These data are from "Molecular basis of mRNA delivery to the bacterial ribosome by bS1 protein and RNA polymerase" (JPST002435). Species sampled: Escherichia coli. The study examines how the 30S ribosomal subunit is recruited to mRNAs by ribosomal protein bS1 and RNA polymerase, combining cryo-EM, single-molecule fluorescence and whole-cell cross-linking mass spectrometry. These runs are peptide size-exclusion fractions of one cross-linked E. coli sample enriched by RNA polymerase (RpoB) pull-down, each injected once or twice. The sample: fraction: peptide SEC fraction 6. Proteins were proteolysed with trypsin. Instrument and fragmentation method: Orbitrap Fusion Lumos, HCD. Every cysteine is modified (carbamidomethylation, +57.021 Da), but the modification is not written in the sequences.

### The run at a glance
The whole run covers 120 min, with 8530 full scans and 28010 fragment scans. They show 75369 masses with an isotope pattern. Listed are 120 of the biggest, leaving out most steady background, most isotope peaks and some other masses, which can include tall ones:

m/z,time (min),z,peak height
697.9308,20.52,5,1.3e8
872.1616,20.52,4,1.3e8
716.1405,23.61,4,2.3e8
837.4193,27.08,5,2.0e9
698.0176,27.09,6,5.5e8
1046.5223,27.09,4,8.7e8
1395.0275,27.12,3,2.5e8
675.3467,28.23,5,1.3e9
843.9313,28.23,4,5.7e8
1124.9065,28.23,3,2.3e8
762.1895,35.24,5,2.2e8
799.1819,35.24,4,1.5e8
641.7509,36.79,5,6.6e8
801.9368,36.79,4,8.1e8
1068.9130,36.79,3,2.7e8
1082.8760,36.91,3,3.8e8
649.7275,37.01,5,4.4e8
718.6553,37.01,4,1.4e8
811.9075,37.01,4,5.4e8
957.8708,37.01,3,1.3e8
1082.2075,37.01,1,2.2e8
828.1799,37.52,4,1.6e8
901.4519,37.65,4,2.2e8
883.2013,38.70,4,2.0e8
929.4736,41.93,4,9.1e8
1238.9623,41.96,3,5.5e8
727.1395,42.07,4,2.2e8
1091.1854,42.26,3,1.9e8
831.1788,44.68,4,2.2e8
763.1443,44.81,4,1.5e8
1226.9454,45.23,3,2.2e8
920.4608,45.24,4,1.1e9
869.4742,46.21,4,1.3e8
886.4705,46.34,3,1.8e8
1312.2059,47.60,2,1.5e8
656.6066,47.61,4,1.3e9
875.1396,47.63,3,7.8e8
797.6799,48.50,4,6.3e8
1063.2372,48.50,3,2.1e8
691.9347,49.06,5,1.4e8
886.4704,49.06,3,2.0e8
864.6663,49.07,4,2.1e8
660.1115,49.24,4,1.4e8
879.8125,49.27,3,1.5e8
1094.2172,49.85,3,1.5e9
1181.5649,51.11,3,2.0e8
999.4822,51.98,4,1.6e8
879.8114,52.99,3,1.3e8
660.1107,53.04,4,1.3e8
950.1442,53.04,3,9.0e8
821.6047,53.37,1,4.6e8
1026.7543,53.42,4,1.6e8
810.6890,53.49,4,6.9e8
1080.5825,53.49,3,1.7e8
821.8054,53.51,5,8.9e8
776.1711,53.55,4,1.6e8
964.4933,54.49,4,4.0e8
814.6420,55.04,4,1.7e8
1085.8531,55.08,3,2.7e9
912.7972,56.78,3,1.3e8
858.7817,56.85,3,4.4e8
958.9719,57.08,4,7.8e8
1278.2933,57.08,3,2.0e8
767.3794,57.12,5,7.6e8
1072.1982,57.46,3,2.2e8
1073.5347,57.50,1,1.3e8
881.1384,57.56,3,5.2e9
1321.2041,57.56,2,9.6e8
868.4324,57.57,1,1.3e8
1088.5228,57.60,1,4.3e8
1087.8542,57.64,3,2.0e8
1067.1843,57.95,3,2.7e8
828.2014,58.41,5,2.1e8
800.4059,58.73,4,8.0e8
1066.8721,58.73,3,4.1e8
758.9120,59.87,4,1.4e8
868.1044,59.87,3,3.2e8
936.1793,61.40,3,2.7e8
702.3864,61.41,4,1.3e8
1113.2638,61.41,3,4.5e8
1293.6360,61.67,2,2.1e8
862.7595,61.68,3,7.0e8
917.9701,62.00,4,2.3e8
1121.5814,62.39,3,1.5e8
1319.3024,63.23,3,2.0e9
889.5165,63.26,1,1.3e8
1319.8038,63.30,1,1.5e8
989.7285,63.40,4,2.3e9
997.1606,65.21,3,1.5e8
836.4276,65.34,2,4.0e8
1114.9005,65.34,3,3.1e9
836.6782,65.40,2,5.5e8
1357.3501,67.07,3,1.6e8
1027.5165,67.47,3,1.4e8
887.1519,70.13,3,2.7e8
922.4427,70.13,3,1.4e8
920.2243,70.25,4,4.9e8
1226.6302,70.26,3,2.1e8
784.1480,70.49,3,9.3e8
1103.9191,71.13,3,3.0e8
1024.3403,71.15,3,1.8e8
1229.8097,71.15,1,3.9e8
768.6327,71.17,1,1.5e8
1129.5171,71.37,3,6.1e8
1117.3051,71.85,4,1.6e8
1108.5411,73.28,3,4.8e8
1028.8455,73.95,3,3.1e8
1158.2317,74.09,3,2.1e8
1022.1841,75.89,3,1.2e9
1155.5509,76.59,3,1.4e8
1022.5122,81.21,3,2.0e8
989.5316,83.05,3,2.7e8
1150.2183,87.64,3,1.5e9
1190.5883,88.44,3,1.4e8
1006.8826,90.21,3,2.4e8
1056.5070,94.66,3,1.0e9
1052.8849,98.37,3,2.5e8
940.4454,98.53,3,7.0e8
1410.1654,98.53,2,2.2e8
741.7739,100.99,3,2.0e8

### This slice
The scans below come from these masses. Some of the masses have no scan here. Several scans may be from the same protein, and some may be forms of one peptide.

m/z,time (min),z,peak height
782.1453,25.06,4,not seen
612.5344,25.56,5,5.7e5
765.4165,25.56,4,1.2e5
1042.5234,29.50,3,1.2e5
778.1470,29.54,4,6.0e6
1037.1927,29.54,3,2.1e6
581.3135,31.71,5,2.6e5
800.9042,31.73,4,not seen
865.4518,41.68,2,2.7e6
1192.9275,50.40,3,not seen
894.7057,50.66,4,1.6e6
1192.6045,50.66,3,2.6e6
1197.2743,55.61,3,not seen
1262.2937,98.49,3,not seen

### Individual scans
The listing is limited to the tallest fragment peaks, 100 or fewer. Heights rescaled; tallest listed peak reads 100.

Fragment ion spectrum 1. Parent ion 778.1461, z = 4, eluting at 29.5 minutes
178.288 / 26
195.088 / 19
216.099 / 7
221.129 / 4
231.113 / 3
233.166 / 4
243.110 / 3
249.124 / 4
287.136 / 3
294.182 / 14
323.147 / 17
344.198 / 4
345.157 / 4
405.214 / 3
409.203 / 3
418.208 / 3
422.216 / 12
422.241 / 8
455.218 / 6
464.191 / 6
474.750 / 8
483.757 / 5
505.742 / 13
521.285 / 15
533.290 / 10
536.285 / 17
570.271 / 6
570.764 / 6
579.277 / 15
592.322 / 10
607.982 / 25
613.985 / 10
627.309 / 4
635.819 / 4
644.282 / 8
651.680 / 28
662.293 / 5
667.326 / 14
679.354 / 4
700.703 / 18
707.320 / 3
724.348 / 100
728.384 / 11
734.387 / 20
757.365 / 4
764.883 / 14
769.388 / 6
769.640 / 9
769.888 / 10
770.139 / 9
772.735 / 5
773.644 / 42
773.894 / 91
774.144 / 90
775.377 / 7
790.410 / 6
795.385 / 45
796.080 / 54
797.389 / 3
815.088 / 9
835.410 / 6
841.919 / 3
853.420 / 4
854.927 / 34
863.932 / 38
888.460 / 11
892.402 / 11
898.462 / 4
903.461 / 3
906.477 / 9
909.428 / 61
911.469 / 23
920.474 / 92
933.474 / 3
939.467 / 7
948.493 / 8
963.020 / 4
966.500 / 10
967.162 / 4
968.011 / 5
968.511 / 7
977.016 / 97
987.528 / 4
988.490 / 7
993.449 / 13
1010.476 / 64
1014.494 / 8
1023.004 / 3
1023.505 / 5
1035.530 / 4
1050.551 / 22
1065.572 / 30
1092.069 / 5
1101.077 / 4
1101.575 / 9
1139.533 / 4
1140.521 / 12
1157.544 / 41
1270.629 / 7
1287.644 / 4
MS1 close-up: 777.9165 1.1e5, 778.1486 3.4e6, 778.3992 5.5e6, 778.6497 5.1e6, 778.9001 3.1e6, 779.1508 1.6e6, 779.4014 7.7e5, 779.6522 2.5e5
Best hit: GHQVVASSSLVPHNDPTLLFTNAGMNQFK 0.99
Protein: Alanine--tRNA ligase (alaS, P00957)
Fragment matches:
b_2: 195.088
internal TN: 216.099
internal FT-CO: 221.129
internal FT-H2O: 231.113
internal NQ: 243.110
internal FT: 249.124
internal TNA: 287.136
y_2: 294.182
b_3: 323.147
y_3-NH3: 405.214
b_9-H2O++: 418.208
b_4: 422.216
y_3: 422.241
y_8++: 455.218
internal PHND: 464.191
b_10-H2O++: 474.750
b_10++: 483.757
y_9++: 505.742
b_5: 521.285
b_11++: 533.290
y_4: 536.285
y_10-H2O++: 570.271
y_10-NH3++: 570.764
y_10++: 579.277
b_6: 592.322
b_18+++: 613.985
y_11-NH3++: 627.309
y_11++: 635.819
b_19+++: 651.680
internal PHNDPT: 662.293
y_5: 667.326
b_7: 679.354
b_20+++: 700.703
y_6-NH3: 707.320
y_6: 724.348
b_21+++: 734.387
b_15++: 764.883
precursor-H2O++++: 773.644
precursor-NH3++++: 773.894
precursor-NH3++++ isotope: 774.144
y_7: 795.385
b_23+++: 796.080
b_24+++: 815.088
b_9-H2O: 835.410
b_9: 853.420
b_17-H2O++: 854.927
b_17++: 863.932
y_8-NH3: 892.402
y_8: 909.428
b_18-H2O++: 911.469
b_18++: 920.474
b_27+++: 939.467
b_10-H2O: 948.493
b_10: 966.500
b_19-H2O++: 968.011
b_19-NH3++: 968.511
b_19++: 977.016
b_28+++: 988.490
y_9-NH3: 993.449
y_9: 1010.476
y_18-NH3++: 1014.494
y_18++: 1023.004
y_18++ isotope: 1023.505
b_20++: 1050.551
b_11: 1065.572
b_21-H2O++: 1092.069
b_21++: 1101.077
b_21++ isotope: 1101.575
y_10-H2O: 1139.533
y_10-NH3: 1140.521
y_10: 1157.544
y_11: 1270.629
b_25++: 1287.644

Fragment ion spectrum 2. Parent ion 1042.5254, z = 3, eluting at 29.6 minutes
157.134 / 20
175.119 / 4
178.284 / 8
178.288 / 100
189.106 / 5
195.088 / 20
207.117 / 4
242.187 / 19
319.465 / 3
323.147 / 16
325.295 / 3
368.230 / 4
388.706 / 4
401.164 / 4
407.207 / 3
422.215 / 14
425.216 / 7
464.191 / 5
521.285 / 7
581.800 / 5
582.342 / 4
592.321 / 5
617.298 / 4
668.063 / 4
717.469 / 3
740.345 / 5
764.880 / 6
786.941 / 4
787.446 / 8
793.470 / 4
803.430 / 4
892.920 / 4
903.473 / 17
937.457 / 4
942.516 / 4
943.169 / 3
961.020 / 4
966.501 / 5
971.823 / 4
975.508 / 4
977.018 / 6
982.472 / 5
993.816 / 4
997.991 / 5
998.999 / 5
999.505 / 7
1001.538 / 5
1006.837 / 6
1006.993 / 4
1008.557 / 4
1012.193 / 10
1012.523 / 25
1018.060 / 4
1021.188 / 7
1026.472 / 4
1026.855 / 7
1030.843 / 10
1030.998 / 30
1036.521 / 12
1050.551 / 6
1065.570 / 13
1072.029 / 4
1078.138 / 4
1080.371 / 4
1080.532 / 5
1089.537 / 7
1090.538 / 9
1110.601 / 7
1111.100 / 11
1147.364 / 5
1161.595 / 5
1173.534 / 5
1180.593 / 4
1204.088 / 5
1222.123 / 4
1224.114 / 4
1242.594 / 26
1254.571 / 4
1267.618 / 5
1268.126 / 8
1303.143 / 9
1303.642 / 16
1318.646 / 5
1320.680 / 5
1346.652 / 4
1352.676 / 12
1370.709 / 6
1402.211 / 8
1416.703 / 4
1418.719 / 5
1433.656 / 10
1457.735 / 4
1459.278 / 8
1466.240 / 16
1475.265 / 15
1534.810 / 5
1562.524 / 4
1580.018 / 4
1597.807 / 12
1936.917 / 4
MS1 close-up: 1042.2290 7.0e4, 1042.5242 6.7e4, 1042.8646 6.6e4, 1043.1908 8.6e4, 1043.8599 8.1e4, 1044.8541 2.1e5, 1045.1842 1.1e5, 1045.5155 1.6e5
Against scan 1, this peptide measures about 16.00 Da heavier. Recurring here: that scan's b_4, b_5, b_6, b_10, b_11, b_15++, b_19++ and b_20++. Shifted by that mass, divided by the ion's charge: scan 1's y_6 to 740.345, y_9 to 1026.472, y_10 to 1173.534, y_18++ to 1030.998.
Best hit: GHQVVASSSLVPHNDPTLLFTNAGM(ox)NQFK 0.99
Protein: Alanine--tRNA ligase (alaS, P00957)
Fragment matches:
b_2: 195.088
b_3: 323.147
b_4: 422.215
internal PHND: 464.191
b_5: 521.285
b_6: 592.321
y_6: 740.345
b_15++: 764.880
b_10: 966.501
b_19++: 977.018
y_17++: 982.472
y_18-CH4SO++: 998.999
y_18-CH4SO++ isotope: 999.505
precursor-CH4SO+++: 1021.188
y_9: 1026.472
y_18++: 1030.998
precursor-H2O+++: 1036.521
b_20++: 1050.551
b_11: 1065.570
y_19-NH3++: 1072.029
y_19++: 1080.532
y_10: 1173.534
y_21++: 1180.593
b_24++: 1222.123
y_22++: 1224.114
y_23++: 1267.618
y_23++ isotope: 1268.126
y_24++: 1303.143
y_24++ isotope: 1303.642
b_26++: 1352.676
y_26++: 1402.211
b_27++: 1416.703
y_27-NH3++: 1457.735
y_27++: 1466.240
y_14: 1597.807

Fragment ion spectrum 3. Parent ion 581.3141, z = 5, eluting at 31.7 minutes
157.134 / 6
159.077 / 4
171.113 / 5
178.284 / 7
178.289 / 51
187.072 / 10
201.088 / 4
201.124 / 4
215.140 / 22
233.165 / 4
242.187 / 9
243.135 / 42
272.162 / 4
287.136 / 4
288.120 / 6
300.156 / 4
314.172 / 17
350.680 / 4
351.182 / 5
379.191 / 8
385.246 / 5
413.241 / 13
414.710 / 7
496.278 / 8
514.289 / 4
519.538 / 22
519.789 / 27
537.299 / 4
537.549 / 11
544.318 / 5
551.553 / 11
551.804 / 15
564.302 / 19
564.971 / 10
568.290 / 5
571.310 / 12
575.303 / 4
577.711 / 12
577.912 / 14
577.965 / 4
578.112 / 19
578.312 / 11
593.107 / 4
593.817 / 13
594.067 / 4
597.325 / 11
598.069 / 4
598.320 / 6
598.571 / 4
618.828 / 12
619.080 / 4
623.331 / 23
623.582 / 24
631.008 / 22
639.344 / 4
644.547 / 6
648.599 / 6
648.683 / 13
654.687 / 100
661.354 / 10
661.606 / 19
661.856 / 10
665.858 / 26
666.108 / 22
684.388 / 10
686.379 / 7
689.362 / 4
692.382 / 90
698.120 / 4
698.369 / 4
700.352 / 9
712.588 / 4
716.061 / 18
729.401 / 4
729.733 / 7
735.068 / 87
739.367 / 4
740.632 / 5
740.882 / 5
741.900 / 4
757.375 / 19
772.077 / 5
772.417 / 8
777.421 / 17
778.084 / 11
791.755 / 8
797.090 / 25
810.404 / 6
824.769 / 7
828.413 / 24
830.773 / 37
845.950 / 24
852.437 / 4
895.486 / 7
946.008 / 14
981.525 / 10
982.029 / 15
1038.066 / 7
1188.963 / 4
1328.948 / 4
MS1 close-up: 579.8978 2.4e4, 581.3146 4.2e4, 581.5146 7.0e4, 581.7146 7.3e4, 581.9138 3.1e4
Best hit: IEAVTGEGAIATVHADSDRLSEVAHLLK 0.99
Protein: Alanine--tRNA ligase (alaS, P00957)
Fragment matches:
internal TG: 159.077
internal AV: 171.113
internal GE: 187.072
internal EA: 201.088
internal VT: 201.124
a_2: 215.140
y_2-H2O: 242.187
b_2: 243.135
internal AVT: 272.162
internal TGE: 288.120
internal EAV: 300.156
b_3: 314.172
a_4: 385.246
b_4: 413.241
b_5-H2O: 496.278
b_5: 514.289
y_15+++: 564.302
b_6: 571.310
precursor-H2O^5: 577.711
precursor-NH3^5: 577.912
precursor-NH3^5 isotope: 578.112
precursor-NH3^5 2nd isotope: 578.312
y_16+++: 597.325
y_17+++: 631.008
y_18+++: 654.687
y_12++: 684.388
y_19+++: 692.382
b_7: 700.352
y_20+++: 716.061
y_21+++: 735.068
b_8-H2O: 739.367
y_13++: 741.900
b_8: 757.375
y_14++: 777.421
y_22+++: 778.084
y_23+++: 797.090
b_9-H2O: 810.404
b_9: 828.413
y_24+++: 830.773
y_15++: 845.950
y_16++: 895.486
y_17++: 946.008
y_18++: 981.525
y_18++ isotope: 982.029
y_19++: 1038.066

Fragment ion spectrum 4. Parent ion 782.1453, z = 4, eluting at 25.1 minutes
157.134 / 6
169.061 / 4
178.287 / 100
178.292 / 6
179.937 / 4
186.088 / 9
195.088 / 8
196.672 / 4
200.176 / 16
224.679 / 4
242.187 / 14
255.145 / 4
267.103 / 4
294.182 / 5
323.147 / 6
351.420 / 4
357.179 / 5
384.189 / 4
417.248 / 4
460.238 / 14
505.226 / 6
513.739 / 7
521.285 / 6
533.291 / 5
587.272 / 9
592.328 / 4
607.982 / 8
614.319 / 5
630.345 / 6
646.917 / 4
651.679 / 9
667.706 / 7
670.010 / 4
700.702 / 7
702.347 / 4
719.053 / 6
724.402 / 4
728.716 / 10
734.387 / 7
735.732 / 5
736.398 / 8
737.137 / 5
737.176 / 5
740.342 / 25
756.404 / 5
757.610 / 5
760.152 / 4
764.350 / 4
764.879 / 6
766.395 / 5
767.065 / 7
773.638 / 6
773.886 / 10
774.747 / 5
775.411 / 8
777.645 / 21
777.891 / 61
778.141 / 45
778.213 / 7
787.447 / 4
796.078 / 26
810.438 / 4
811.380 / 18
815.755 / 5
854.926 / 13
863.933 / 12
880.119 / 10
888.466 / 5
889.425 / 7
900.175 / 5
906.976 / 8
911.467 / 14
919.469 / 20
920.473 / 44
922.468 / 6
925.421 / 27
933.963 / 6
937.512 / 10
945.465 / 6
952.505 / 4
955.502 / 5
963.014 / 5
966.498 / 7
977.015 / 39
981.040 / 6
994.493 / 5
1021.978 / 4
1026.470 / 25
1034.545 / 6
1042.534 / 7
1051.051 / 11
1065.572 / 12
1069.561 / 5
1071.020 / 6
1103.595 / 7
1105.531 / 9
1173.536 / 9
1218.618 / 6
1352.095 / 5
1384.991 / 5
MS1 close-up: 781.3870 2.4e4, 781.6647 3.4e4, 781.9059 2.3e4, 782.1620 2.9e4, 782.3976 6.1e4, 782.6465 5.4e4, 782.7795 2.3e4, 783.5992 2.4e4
Same neutral mass as scan 2, at another charge, but 5 min earlier. Shared peaks include that scan's b_6, b_10, b_11, b_15++, b_19++, y_6, y_9 and y_10.
Best hit: GHQVVASSSLVPHNDPTLLFTNAGM(ox)NQFK 0.99
Protein: Alanine--tRNA ligase (alaS, P00957)
Fragment matches:
internal NA: 186.088
b_2: 195.088
y_2: 294.182
b_3: 323.147
y_9-NH3++: 505.226
y_9++: 513.739
b_5: 521.285
b_11++: 533.291
y_10++: 587.272
b_6: 592.328
b_19+++: 651.679
b_20+++: 700.702
b_21+++: 734.387
y_6: 740.342
b_15++: 764.879
precursor-H2O++++: 777.645
precursor-NH3++++: 777.891
precursor-NH3++++ isotope: 778.141
b_23+++: 796.078
y_7: 811.380
b_17-H2O++: 854.926
b_17++: 863.933
b_18-H2O++: 911.467
b_18++: 920.473
y_8: 925.421
b_10: 966.498
b_19++: 977.015
y_9: 1026.470
b_11: 1065.572
y_10: 1173.536

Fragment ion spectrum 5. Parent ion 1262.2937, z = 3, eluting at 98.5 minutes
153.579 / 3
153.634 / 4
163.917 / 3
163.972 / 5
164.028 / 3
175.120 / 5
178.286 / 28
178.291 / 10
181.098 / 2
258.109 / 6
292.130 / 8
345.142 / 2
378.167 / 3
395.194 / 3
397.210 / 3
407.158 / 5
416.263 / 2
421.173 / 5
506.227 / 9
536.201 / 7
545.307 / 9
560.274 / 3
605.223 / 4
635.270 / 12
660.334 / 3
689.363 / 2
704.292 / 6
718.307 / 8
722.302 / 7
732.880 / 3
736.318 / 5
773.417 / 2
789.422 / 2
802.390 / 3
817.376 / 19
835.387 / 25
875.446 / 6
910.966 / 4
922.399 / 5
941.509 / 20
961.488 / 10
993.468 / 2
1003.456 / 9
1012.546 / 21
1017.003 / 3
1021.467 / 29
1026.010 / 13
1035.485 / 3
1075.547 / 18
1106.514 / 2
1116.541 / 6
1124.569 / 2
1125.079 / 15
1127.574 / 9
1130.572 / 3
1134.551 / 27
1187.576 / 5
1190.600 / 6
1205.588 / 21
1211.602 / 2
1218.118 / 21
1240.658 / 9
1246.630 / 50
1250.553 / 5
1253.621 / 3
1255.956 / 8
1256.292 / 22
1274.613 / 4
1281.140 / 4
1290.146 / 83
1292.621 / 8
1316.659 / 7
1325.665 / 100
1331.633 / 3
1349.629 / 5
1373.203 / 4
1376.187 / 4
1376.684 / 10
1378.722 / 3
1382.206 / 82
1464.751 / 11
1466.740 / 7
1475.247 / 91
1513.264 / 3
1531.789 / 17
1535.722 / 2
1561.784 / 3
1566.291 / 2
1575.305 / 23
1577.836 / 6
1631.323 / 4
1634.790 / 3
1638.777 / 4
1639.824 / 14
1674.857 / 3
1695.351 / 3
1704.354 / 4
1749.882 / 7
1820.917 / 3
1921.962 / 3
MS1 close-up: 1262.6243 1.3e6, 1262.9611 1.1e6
Best hit: VDYQESLWLASGWVVETAGDISHLDAPALDELQR isolated at M+1 0.99
Protein: Probable phosphoglycerate mutase GpmB (gpmB, P0A7A3)
Fragment matches:
y_1: 175.120
internal QE: 258.109
internal YQ: 292.130
internal QES: 345.142
b_3: 378.167
internal LDAP: 397.210
internal DYQ: 407.158
y_3: 416.263
internal YQE: 421.173
b_4: 506.227
internal DYQE: 536.201
y_4: 545.307
b_5: 635.270
y_5: 660.334
y_12++: 689.363
b_6-H2O: 704.292
b_6: 722.302
y_13++: 732.880
y_6: 773.417
y_14++: 789.422
b_7-H2O: 817.376
b_7: 835.387
y_16++: 875.446
y_17++: 910.966
y_8: 941.509
y_18++: 961.488
a_8: 993.468
b_8-H2O: 1003.456
y_9: 1012.546
y_19-H2O++: 1017.003
b_8: 1021.467
y_19++: 1026.010
y_20++: 1075.547
b_9-H2O: 1116.541
y_21++: 1125.079
y_10: 1127.574
b_9: 1134.551
b_10-H2O: 1187.576
y_32+++: 1190.600
b_10: 1205.588
y_22++: 1218.118
y_11: 1240.658
y_23++: 1246.630
precursor-H2O+++: 1255.956
precursor-NH3+++: 1256.292
b_11-H2O: 1274.613
y_24-H2O++: 1281.140
y_24++: 1290.146
b_11: 1292.621
y_25-H2O++: 1316.659
y_25++: 1325.665
b_12-H2O: 1331.633
y_26-H2O++: 1373.203
y_26++: 1382.206
y_13: 1464.751
y_27-NH3++: 1466.740
y_27++: 1475.247
y_28++: 1531.789
b_13: 1535.722
y_29-H2O++: 1566.291
y_29++: 1575.305
y_14: 1577.836
y_30-NH3++: 1631.323
b_14: 1634.790
y_30++: 1639.824
y_15-H2O: 1674.857
y_31-NH3++: 1695.351
y_16: 1749.882
y_17: 1820.917
y_18: 1921.962

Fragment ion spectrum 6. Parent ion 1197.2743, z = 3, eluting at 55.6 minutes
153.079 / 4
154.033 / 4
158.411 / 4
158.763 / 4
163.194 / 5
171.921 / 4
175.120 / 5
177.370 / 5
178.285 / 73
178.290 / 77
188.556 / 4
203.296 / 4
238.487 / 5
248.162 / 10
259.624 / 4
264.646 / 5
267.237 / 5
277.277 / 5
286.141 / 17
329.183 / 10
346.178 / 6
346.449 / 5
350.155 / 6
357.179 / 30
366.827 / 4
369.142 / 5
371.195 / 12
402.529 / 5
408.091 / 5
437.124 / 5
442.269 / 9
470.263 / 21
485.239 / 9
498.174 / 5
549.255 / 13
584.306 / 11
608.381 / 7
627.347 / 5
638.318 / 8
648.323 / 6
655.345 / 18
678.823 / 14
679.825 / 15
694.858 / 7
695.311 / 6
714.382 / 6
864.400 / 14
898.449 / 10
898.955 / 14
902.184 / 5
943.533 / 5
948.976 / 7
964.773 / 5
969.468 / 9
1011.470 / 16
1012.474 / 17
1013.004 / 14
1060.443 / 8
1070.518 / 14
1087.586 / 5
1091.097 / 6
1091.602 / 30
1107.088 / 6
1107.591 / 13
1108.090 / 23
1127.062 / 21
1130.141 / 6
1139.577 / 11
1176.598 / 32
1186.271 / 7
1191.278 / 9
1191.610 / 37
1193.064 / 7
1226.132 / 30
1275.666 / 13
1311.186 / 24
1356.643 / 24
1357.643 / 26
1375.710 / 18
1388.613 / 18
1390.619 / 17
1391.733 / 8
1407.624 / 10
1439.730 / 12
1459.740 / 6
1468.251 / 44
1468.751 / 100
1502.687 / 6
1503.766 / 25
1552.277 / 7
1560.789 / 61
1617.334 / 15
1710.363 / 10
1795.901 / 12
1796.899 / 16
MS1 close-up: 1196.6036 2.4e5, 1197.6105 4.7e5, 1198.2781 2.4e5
Best hit: AVDAINAGQEAVVVLDQTPFYAE(me)SGGQVGDKGELK 0.70 / AVDAINAGQEAVVVLDQTPFYAESGGQVGDKGE(me)LK 0.15 / anything else 0.15
The doubt is over which residue is modified.
Protein: Alanine--tRNA ligase (alaS, P00957), if the peptide is right
Fragment matches (best match):
b_3: 286.141
a_4: 329.183
internal TPF: 346.178
b_4: 357.179
a_5: 442.269
b_5: 470.263
b_6: 584.306
a_7: 627.347
b_7-NH3: 638.318
b_7: 655.345
y_14++: 694.858
y_17++: 898.449
y_17++ isotope: 898.955
y_18++: 948.976
b_10: 969.468
y_19++: 1013.004
y_20++: 1070.518
y_11: 1087.586
y_21++: 1127.062
b_12: 1139.577
y_22++: 1176.598
precursor-H2O+++: 1191.278
precursor-NH3+++: 1191.610
y_23++: 1226.132
y_24++: 1275.666
y_25++: 1311.186
y_26++: 1375.710
y_27++: 1439.730
y_28-NH3++: 1459.740
y_28++: 1468.251
y_28++ isotope: 1468.751
y_29++: 1503.766
y_30-NH3++: 1552.277
y_30++: 1560.789
y_31++: 1617.334
y_33++: 1710.363
y_17: 1795.901
y_17 isotope: 1796.899

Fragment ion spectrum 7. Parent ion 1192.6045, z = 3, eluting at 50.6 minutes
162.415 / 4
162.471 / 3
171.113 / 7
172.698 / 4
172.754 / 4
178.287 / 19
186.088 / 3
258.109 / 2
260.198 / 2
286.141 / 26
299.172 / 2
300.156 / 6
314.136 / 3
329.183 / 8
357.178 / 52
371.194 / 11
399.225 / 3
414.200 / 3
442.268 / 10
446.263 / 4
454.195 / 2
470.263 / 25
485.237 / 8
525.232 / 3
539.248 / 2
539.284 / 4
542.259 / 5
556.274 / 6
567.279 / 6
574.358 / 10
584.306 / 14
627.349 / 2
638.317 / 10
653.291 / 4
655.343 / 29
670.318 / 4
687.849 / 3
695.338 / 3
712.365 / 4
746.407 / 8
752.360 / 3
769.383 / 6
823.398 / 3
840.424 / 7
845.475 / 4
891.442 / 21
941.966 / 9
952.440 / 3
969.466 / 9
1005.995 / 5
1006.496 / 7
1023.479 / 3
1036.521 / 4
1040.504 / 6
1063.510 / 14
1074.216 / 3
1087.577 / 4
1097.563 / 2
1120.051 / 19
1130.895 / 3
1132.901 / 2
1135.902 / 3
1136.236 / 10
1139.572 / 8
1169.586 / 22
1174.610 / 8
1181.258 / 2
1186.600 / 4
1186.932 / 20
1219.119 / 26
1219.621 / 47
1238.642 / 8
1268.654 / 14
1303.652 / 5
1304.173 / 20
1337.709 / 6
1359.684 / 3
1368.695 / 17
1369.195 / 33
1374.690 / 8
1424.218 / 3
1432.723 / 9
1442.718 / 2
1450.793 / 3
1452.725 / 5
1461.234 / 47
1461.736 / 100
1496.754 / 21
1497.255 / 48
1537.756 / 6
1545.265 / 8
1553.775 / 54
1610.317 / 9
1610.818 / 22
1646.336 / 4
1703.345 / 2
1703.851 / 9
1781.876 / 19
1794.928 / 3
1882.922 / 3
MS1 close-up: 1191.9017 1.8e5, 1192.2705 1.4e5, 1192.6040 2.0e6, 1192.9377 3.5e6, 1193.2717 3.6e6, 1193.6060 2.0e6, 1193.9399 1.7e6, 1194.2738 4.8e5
Best hit: AVDAINAGQEAVVVLDQTPFYAESGGQVGDKGELK 0.99
Protein: Alanine--tRNA ligase (alaS, P00957)
Fragment matches:
b_2: 171.113
internal NA: 186.088
internal QE: 258.109
y_2: 260.198
b_3: 286.141
internal AIN: 299.172
internal DAI: 300.156
a_4: 329.183
b_4: 357.178
internal VDAI: 399.225
internal DAIN: 414.200
a_5: 442.268
y_4: 446.263
b_5: 470.263
b_6-NH3: 567.279
y_5: 574.358
b_6: 584.306
a_7: 627.349
b_7-NH3: 638.317
b_7: 655.343
y_14++: 687.849
b_8-NH3: 695.338
b_8: 712.365
y_7: 746.407
y_15++: 769.383
b_9-NH3: 823.398
b_9: 840.424
y_8: 845.475
y_17++: 891.442
y_18++: 941.966
b_10-NH3: 952.440
b_10: 969.466
y_19++: 1005.995
y_19++ isotope: 1006.496
b_11-NH3: 1023.479
b_11: 1040.504
y_20++: 1063.510
y_11: 1087.577
y_32+++: 1097.563
y_21++: 1120.051
y_33+++: 1135.902
y_33+++ isotope: 1136.236
b_12: 1139.572
y_22++: 1169.586
y_12: 1174.610
precursor-H2O+++: 1186.600
precursor-NH3+++: 1186.932
y_23++: 1219.119
y_23++ isotope: 1219.621
b_13: 1238.642
y_24++: 1268.654
y_13: 1303.652
y_25++: 1304.173
b_14: 1337.709
y_26-H2O++: 1359.684
y_26++: 1368.695
y_26++ isotope: 1369.195
y_14: 1374.690
y_27-NH3++: 1424.218
y_27++: 1432.723
b_15: 1450.793
y_28-NH3++: 1452.725
y_28++: 1461.234
y_28++ isotope: 1461.736
y_29++: 1496.754
y_29++ isotope: 1497.255
y_15: 1537.756
y_30-NH3++: 1545.265
y_30++: 1553.775
y_31++: 1610.317
y_31++ isotope: 1610.818
y_33++: 1703.345
y_33++ isotope: 1703.851
y_17: 1781.876
b_18: 1794.928
y_18: 1882.922

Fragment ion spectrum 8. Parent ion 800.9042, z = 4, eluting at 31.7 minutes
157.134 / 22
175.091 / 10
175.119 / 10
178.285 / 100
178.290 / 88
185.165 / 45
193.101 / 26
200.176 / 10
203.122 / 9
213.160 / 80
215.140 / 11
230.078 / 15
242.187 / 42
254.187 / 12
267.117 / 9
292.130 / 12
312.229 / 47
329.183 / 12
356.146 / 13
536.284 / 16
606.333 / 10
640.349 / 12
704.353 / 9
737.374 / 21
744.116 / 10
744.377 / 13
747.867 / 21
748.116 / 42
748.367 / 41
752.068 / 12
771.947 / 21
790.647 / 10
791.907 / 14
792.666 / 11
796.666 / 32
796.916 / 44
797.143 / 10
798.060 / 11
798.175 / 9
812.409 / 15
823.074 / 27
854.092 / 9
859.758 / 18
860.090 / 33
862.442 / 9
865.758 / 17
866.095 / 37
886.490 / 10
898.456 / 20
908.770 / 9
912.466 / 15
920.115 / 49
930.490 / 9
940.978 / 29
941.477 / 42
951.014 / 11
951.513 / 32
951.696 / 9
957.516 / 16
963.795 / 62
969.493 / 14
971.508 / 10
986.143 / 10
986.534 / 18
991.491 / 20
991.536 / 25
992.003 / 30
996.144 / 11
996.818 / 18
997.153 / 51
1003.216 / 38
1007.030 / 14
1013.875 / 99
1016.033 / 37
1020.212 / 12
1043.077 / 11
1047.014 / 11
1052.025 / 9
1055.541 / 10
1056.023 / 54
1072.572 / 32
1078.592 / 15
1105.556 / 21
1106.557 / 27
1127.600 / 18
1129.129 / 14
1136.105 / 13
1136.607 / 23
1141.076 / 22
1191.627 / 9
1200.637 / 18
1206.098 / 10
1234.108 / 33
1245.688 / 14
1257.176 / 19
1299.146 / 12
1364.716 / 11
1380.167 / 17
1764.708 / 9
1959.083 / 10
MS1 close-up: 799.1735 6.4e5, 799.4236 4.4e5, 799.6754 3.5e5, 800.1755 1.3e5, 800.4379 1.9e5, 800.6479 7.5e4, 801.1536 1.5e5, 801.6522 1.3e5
Best hit: VLVMYQGEAVETGTVEQIFHAPQHPYTR 0.99
Protein: Glutathione import ATP-binding protein GsiA (gsiA, Q8X6W1)
Fragment matches:
y_1: 175.119
a_2: 185.165
b_2: 213.160
b_3: 312.229
y_4: 536.284
b_5: 606.333
y_18+++: 704.353
y_19+++: 737.374
y_26++++: 747.867
y_26++++ isotope: 748.116
y_26++++ 2nd isotope: 748.367
y_13++: 812.409
y_22+++: 823.074
y_23+++: 865.758
y_23+++ isotope: 866.095
y_7: 898.456
y_15++: 912.466
y_24+++: 920.115
y_16++: 940.978
y_16++ isotope: 941.477
y_25+++: 963.795
y_8: 969.493
b_9: 991.491
y_26+++: 996.818
y_26+++ isotope: 997.153
y_18-H2O++: 1047.014
y_18++: 1056.023
y_19++: 1105.556
y_9: 1106.557
y_20++: 1141.076
y_22++: 1234.108

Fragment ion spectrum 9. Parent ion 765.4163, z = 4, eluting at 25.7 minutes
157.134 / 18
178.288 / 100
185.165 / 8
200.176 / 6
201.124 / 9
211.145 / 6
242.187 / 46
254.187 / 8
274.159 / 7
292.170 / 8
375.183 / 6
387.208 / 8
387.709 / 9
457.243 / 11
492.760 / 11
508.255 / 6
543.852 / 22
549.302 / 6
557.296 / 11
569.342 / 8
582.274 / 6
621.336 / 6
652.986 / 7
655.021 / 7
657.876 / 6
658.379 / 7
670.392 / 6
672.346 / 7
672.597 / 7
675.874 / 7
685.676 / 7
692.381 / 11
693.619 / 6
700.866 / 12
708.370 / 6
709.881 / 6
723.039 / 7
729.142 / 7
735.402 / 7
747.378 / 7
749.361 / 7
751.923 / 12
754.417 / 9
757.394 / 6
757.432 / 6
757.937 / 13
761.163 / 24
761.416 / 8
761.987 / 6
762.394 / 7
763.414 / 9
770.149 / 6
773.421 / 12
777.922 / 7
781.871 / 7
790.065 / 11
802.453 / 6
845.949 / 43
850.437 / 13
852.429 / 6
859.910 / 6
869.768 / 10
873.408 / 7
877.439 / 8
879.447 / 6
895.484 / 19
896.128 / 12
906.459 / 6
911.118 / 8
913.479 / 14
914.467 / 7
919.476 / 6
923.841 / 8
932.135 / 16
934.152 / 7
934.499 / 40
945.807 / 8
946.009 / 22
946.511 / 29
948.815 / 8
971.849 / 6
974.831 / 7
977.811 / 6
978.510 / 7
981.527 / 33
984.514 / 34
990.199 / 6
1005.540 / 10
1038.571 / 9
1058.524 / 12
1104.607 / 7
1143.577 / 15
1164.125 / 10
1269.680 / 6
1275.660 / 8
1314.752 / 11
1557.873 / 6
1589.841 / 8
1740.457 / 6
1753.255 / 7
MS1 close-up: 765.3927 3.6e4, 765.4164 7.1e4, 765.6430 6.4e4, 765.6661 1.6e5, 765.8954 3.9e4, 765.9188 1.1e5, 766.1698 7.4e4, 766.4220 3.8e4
Relative to scan 3, the neutral mass is about 156.10 Da heavier. The peaks in common include that scan's y_15++, y_16++, y_17++, y_18++ and y_19+++. Shifted by that mass: that scan's b_4 to 569.342 (b_5 here), b_5 to 670.392 (b_6 here), b_8 to 913.479 (b_9 here), b_9 to 984.514 (b_10 here).
Best hit: RIEAVTGEGAIATVHADSDRLSEVAHLLK 0.90
Protein: Alanine--tRNA ligase (alaS, P00957)
Fragment matches:
y_2-H2O: 242.187
b_9++: 457.243
b_10++: 492.760
b_11++: 549.302
b_5: 569.342
b_6: 670.392
b_14-H2O++: 675.874
y_19+++: 692.381
precursor-NH3++++: 761.163
precursor-NH3++++ isotope: 761.416
y_15++: 845.949
b_25+++: 850.437
y_16++: 895.484
b_26+++: 896.128
b_9: 913.479
y_17++: 946.009
y_17++ isotope: 946.511
y_18++: 981.527
b_10: 984.514
b_13: 1269.680
Looks chimeric with: HKAGEHIGICSVCSAHPLVIEAALAFDR, 4+, precursor 765.39. Ions: y_4 508.255, y_5 621.336, y_7 763.414, y_9 1005.540, y_10 1104.607, y_12 1314.752

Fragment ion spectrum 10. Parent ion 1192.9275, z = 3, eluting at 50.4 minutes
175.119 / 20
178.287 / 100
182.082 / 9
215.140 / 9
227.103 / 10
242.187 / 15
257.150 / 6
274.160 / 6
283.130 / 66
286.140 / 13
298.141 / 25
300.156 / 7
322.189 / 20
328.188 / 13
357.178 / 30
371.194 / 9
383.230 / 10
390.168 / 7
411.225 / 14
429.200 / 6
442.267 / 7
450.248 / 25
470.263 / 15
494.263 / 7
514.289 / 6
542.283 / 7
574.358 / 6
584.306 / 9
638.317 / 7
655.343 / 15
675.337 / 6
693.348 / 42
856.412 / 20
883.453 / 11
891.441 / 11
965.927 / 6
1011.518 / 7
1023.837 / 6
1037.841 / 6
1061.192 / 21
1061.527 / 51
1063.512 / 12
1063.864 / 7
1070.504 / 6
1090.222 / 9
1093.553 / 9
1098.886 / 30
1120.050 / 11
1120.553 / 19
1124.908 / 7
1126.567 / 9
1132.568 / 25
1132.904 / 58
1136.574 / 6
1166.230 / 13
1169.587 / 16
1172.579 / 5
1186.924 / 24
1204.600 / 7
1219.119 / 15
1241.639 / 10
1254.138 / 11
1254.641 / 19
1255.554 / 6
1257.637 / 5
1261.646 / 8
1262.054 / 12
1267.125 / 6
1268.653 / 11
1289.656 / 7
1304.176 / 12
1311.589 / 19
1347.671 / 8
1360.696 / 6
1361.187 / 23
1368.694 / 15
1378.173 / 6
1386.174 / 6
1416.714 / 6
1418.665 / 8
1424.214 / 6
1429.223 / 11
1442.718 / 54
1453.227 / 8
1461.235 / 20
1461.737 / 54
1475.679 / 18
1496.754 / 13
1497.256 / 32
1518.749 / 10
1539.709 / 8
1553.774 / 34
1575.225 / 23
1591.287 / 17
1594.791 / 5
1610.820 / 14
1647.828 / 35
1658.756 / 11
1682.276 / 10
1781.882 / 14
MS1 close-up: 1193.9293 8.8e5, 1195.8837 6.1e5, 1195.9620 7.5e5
Best hit: AVDAINAGQEAVVVLDQTPFYAESGGQVGDKGELK isolated at M+1 0.75 / AVDAINAGQ(deam)EAVVVLDQTPFYAESGGQVGDKGELK 0.15
Protein: Alanine--tRNA ligase (alaS, P00957)
Fragment matches (best match):
y_2-H2O: 242.187
b_3: 286.140
b_4: 357.178
a_5: 442.267
b_5: 470.263
y_5: 574.358
b_6: 584.306
b_7-NH3: 638.317
b_7: 655.343
y_17++: 891.441
y_20++: 1063.512
y_21++: 1120.050
y_21++ isotope: 1120.553
y_22++: 1169.587
precursor-NH3+++: 1186.924
y_23++: 1219.119
y_24++: 1268.653
y_25++: 1304.176
y_26++: 1368.694
y_27-NH3++: 1424.214
y_28++: 1461.235
y_28++ isotope: 1461.737
y_29++: 1496.754
y_29++ isotope: 1497.256
y_30++: 1553.774
y_17: 1781.882

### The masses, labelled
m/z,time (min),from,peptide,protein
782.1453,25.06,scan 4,GHQVVASSSLVPHNDPTLLFTNAGM(ox)NQFK,alaS
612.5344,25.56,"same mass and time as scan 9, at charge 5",RIEAVTGEGAIATVHADSDRLSEVAHLLK,alaS
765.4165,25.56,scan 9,RIEAVTGEGAIATVHADSDRLSEVAHLLK,alaS
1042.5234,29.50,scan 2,GHQVVASSSLVPHNDPTLLFTNAGM(ox)NQFK,alaS
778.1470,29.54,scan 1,GHQVVASSSLVPHNDPTLLFTNAGMNQFK,alaS
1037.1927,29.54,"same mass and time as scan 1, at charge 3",GHQVVASSSLVPHNDPTLLFTNAGMNQFK,alaS
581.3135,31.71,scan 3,IEAVTGEGAIATVHADSDRLSEVAHLLK,alaS
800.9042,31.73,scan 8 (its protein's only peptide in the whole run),VLVMYQGEAVETGTVEQIFHAPQHPYTR,gsiA (rests on one peptide)
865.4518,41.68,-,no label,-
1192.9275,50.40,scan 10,AVDAINAGQEAVVVLDQTPFYAESGGQVGDKGELK isolated at M+1 (modification uncertain),alaS
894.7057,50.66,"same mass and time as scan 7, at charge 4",AVDAINAGQEAVVVLDQTPFYAESGGQVGDKGELK,alaS
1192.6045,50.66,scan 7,AVDAINAGQEAVVVLDQTPFYAESGGQVGDKGELK,alaS
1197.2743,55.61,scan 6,AVDAINAGQEAVVVLDQTPFYAE(me)SGGQVGDKGELK (uncertain),"alaS, if the peptide is right"
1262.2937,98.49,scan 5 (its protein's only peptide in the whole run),VDYQESLWLASGWVVETAGDISHLDAPALDELQR isolated at M+1,gpmB (rests on one peptide)

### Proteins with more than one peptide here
- Scans 1, 2, 3, 4, 7, 9 and 10: 4 peptides of Alanine--tRNA ligase (alaS, P00957). These scans cover residues 20-48, 479-513 and 694-722 of its 876 residues. Scan 6 may belong here too.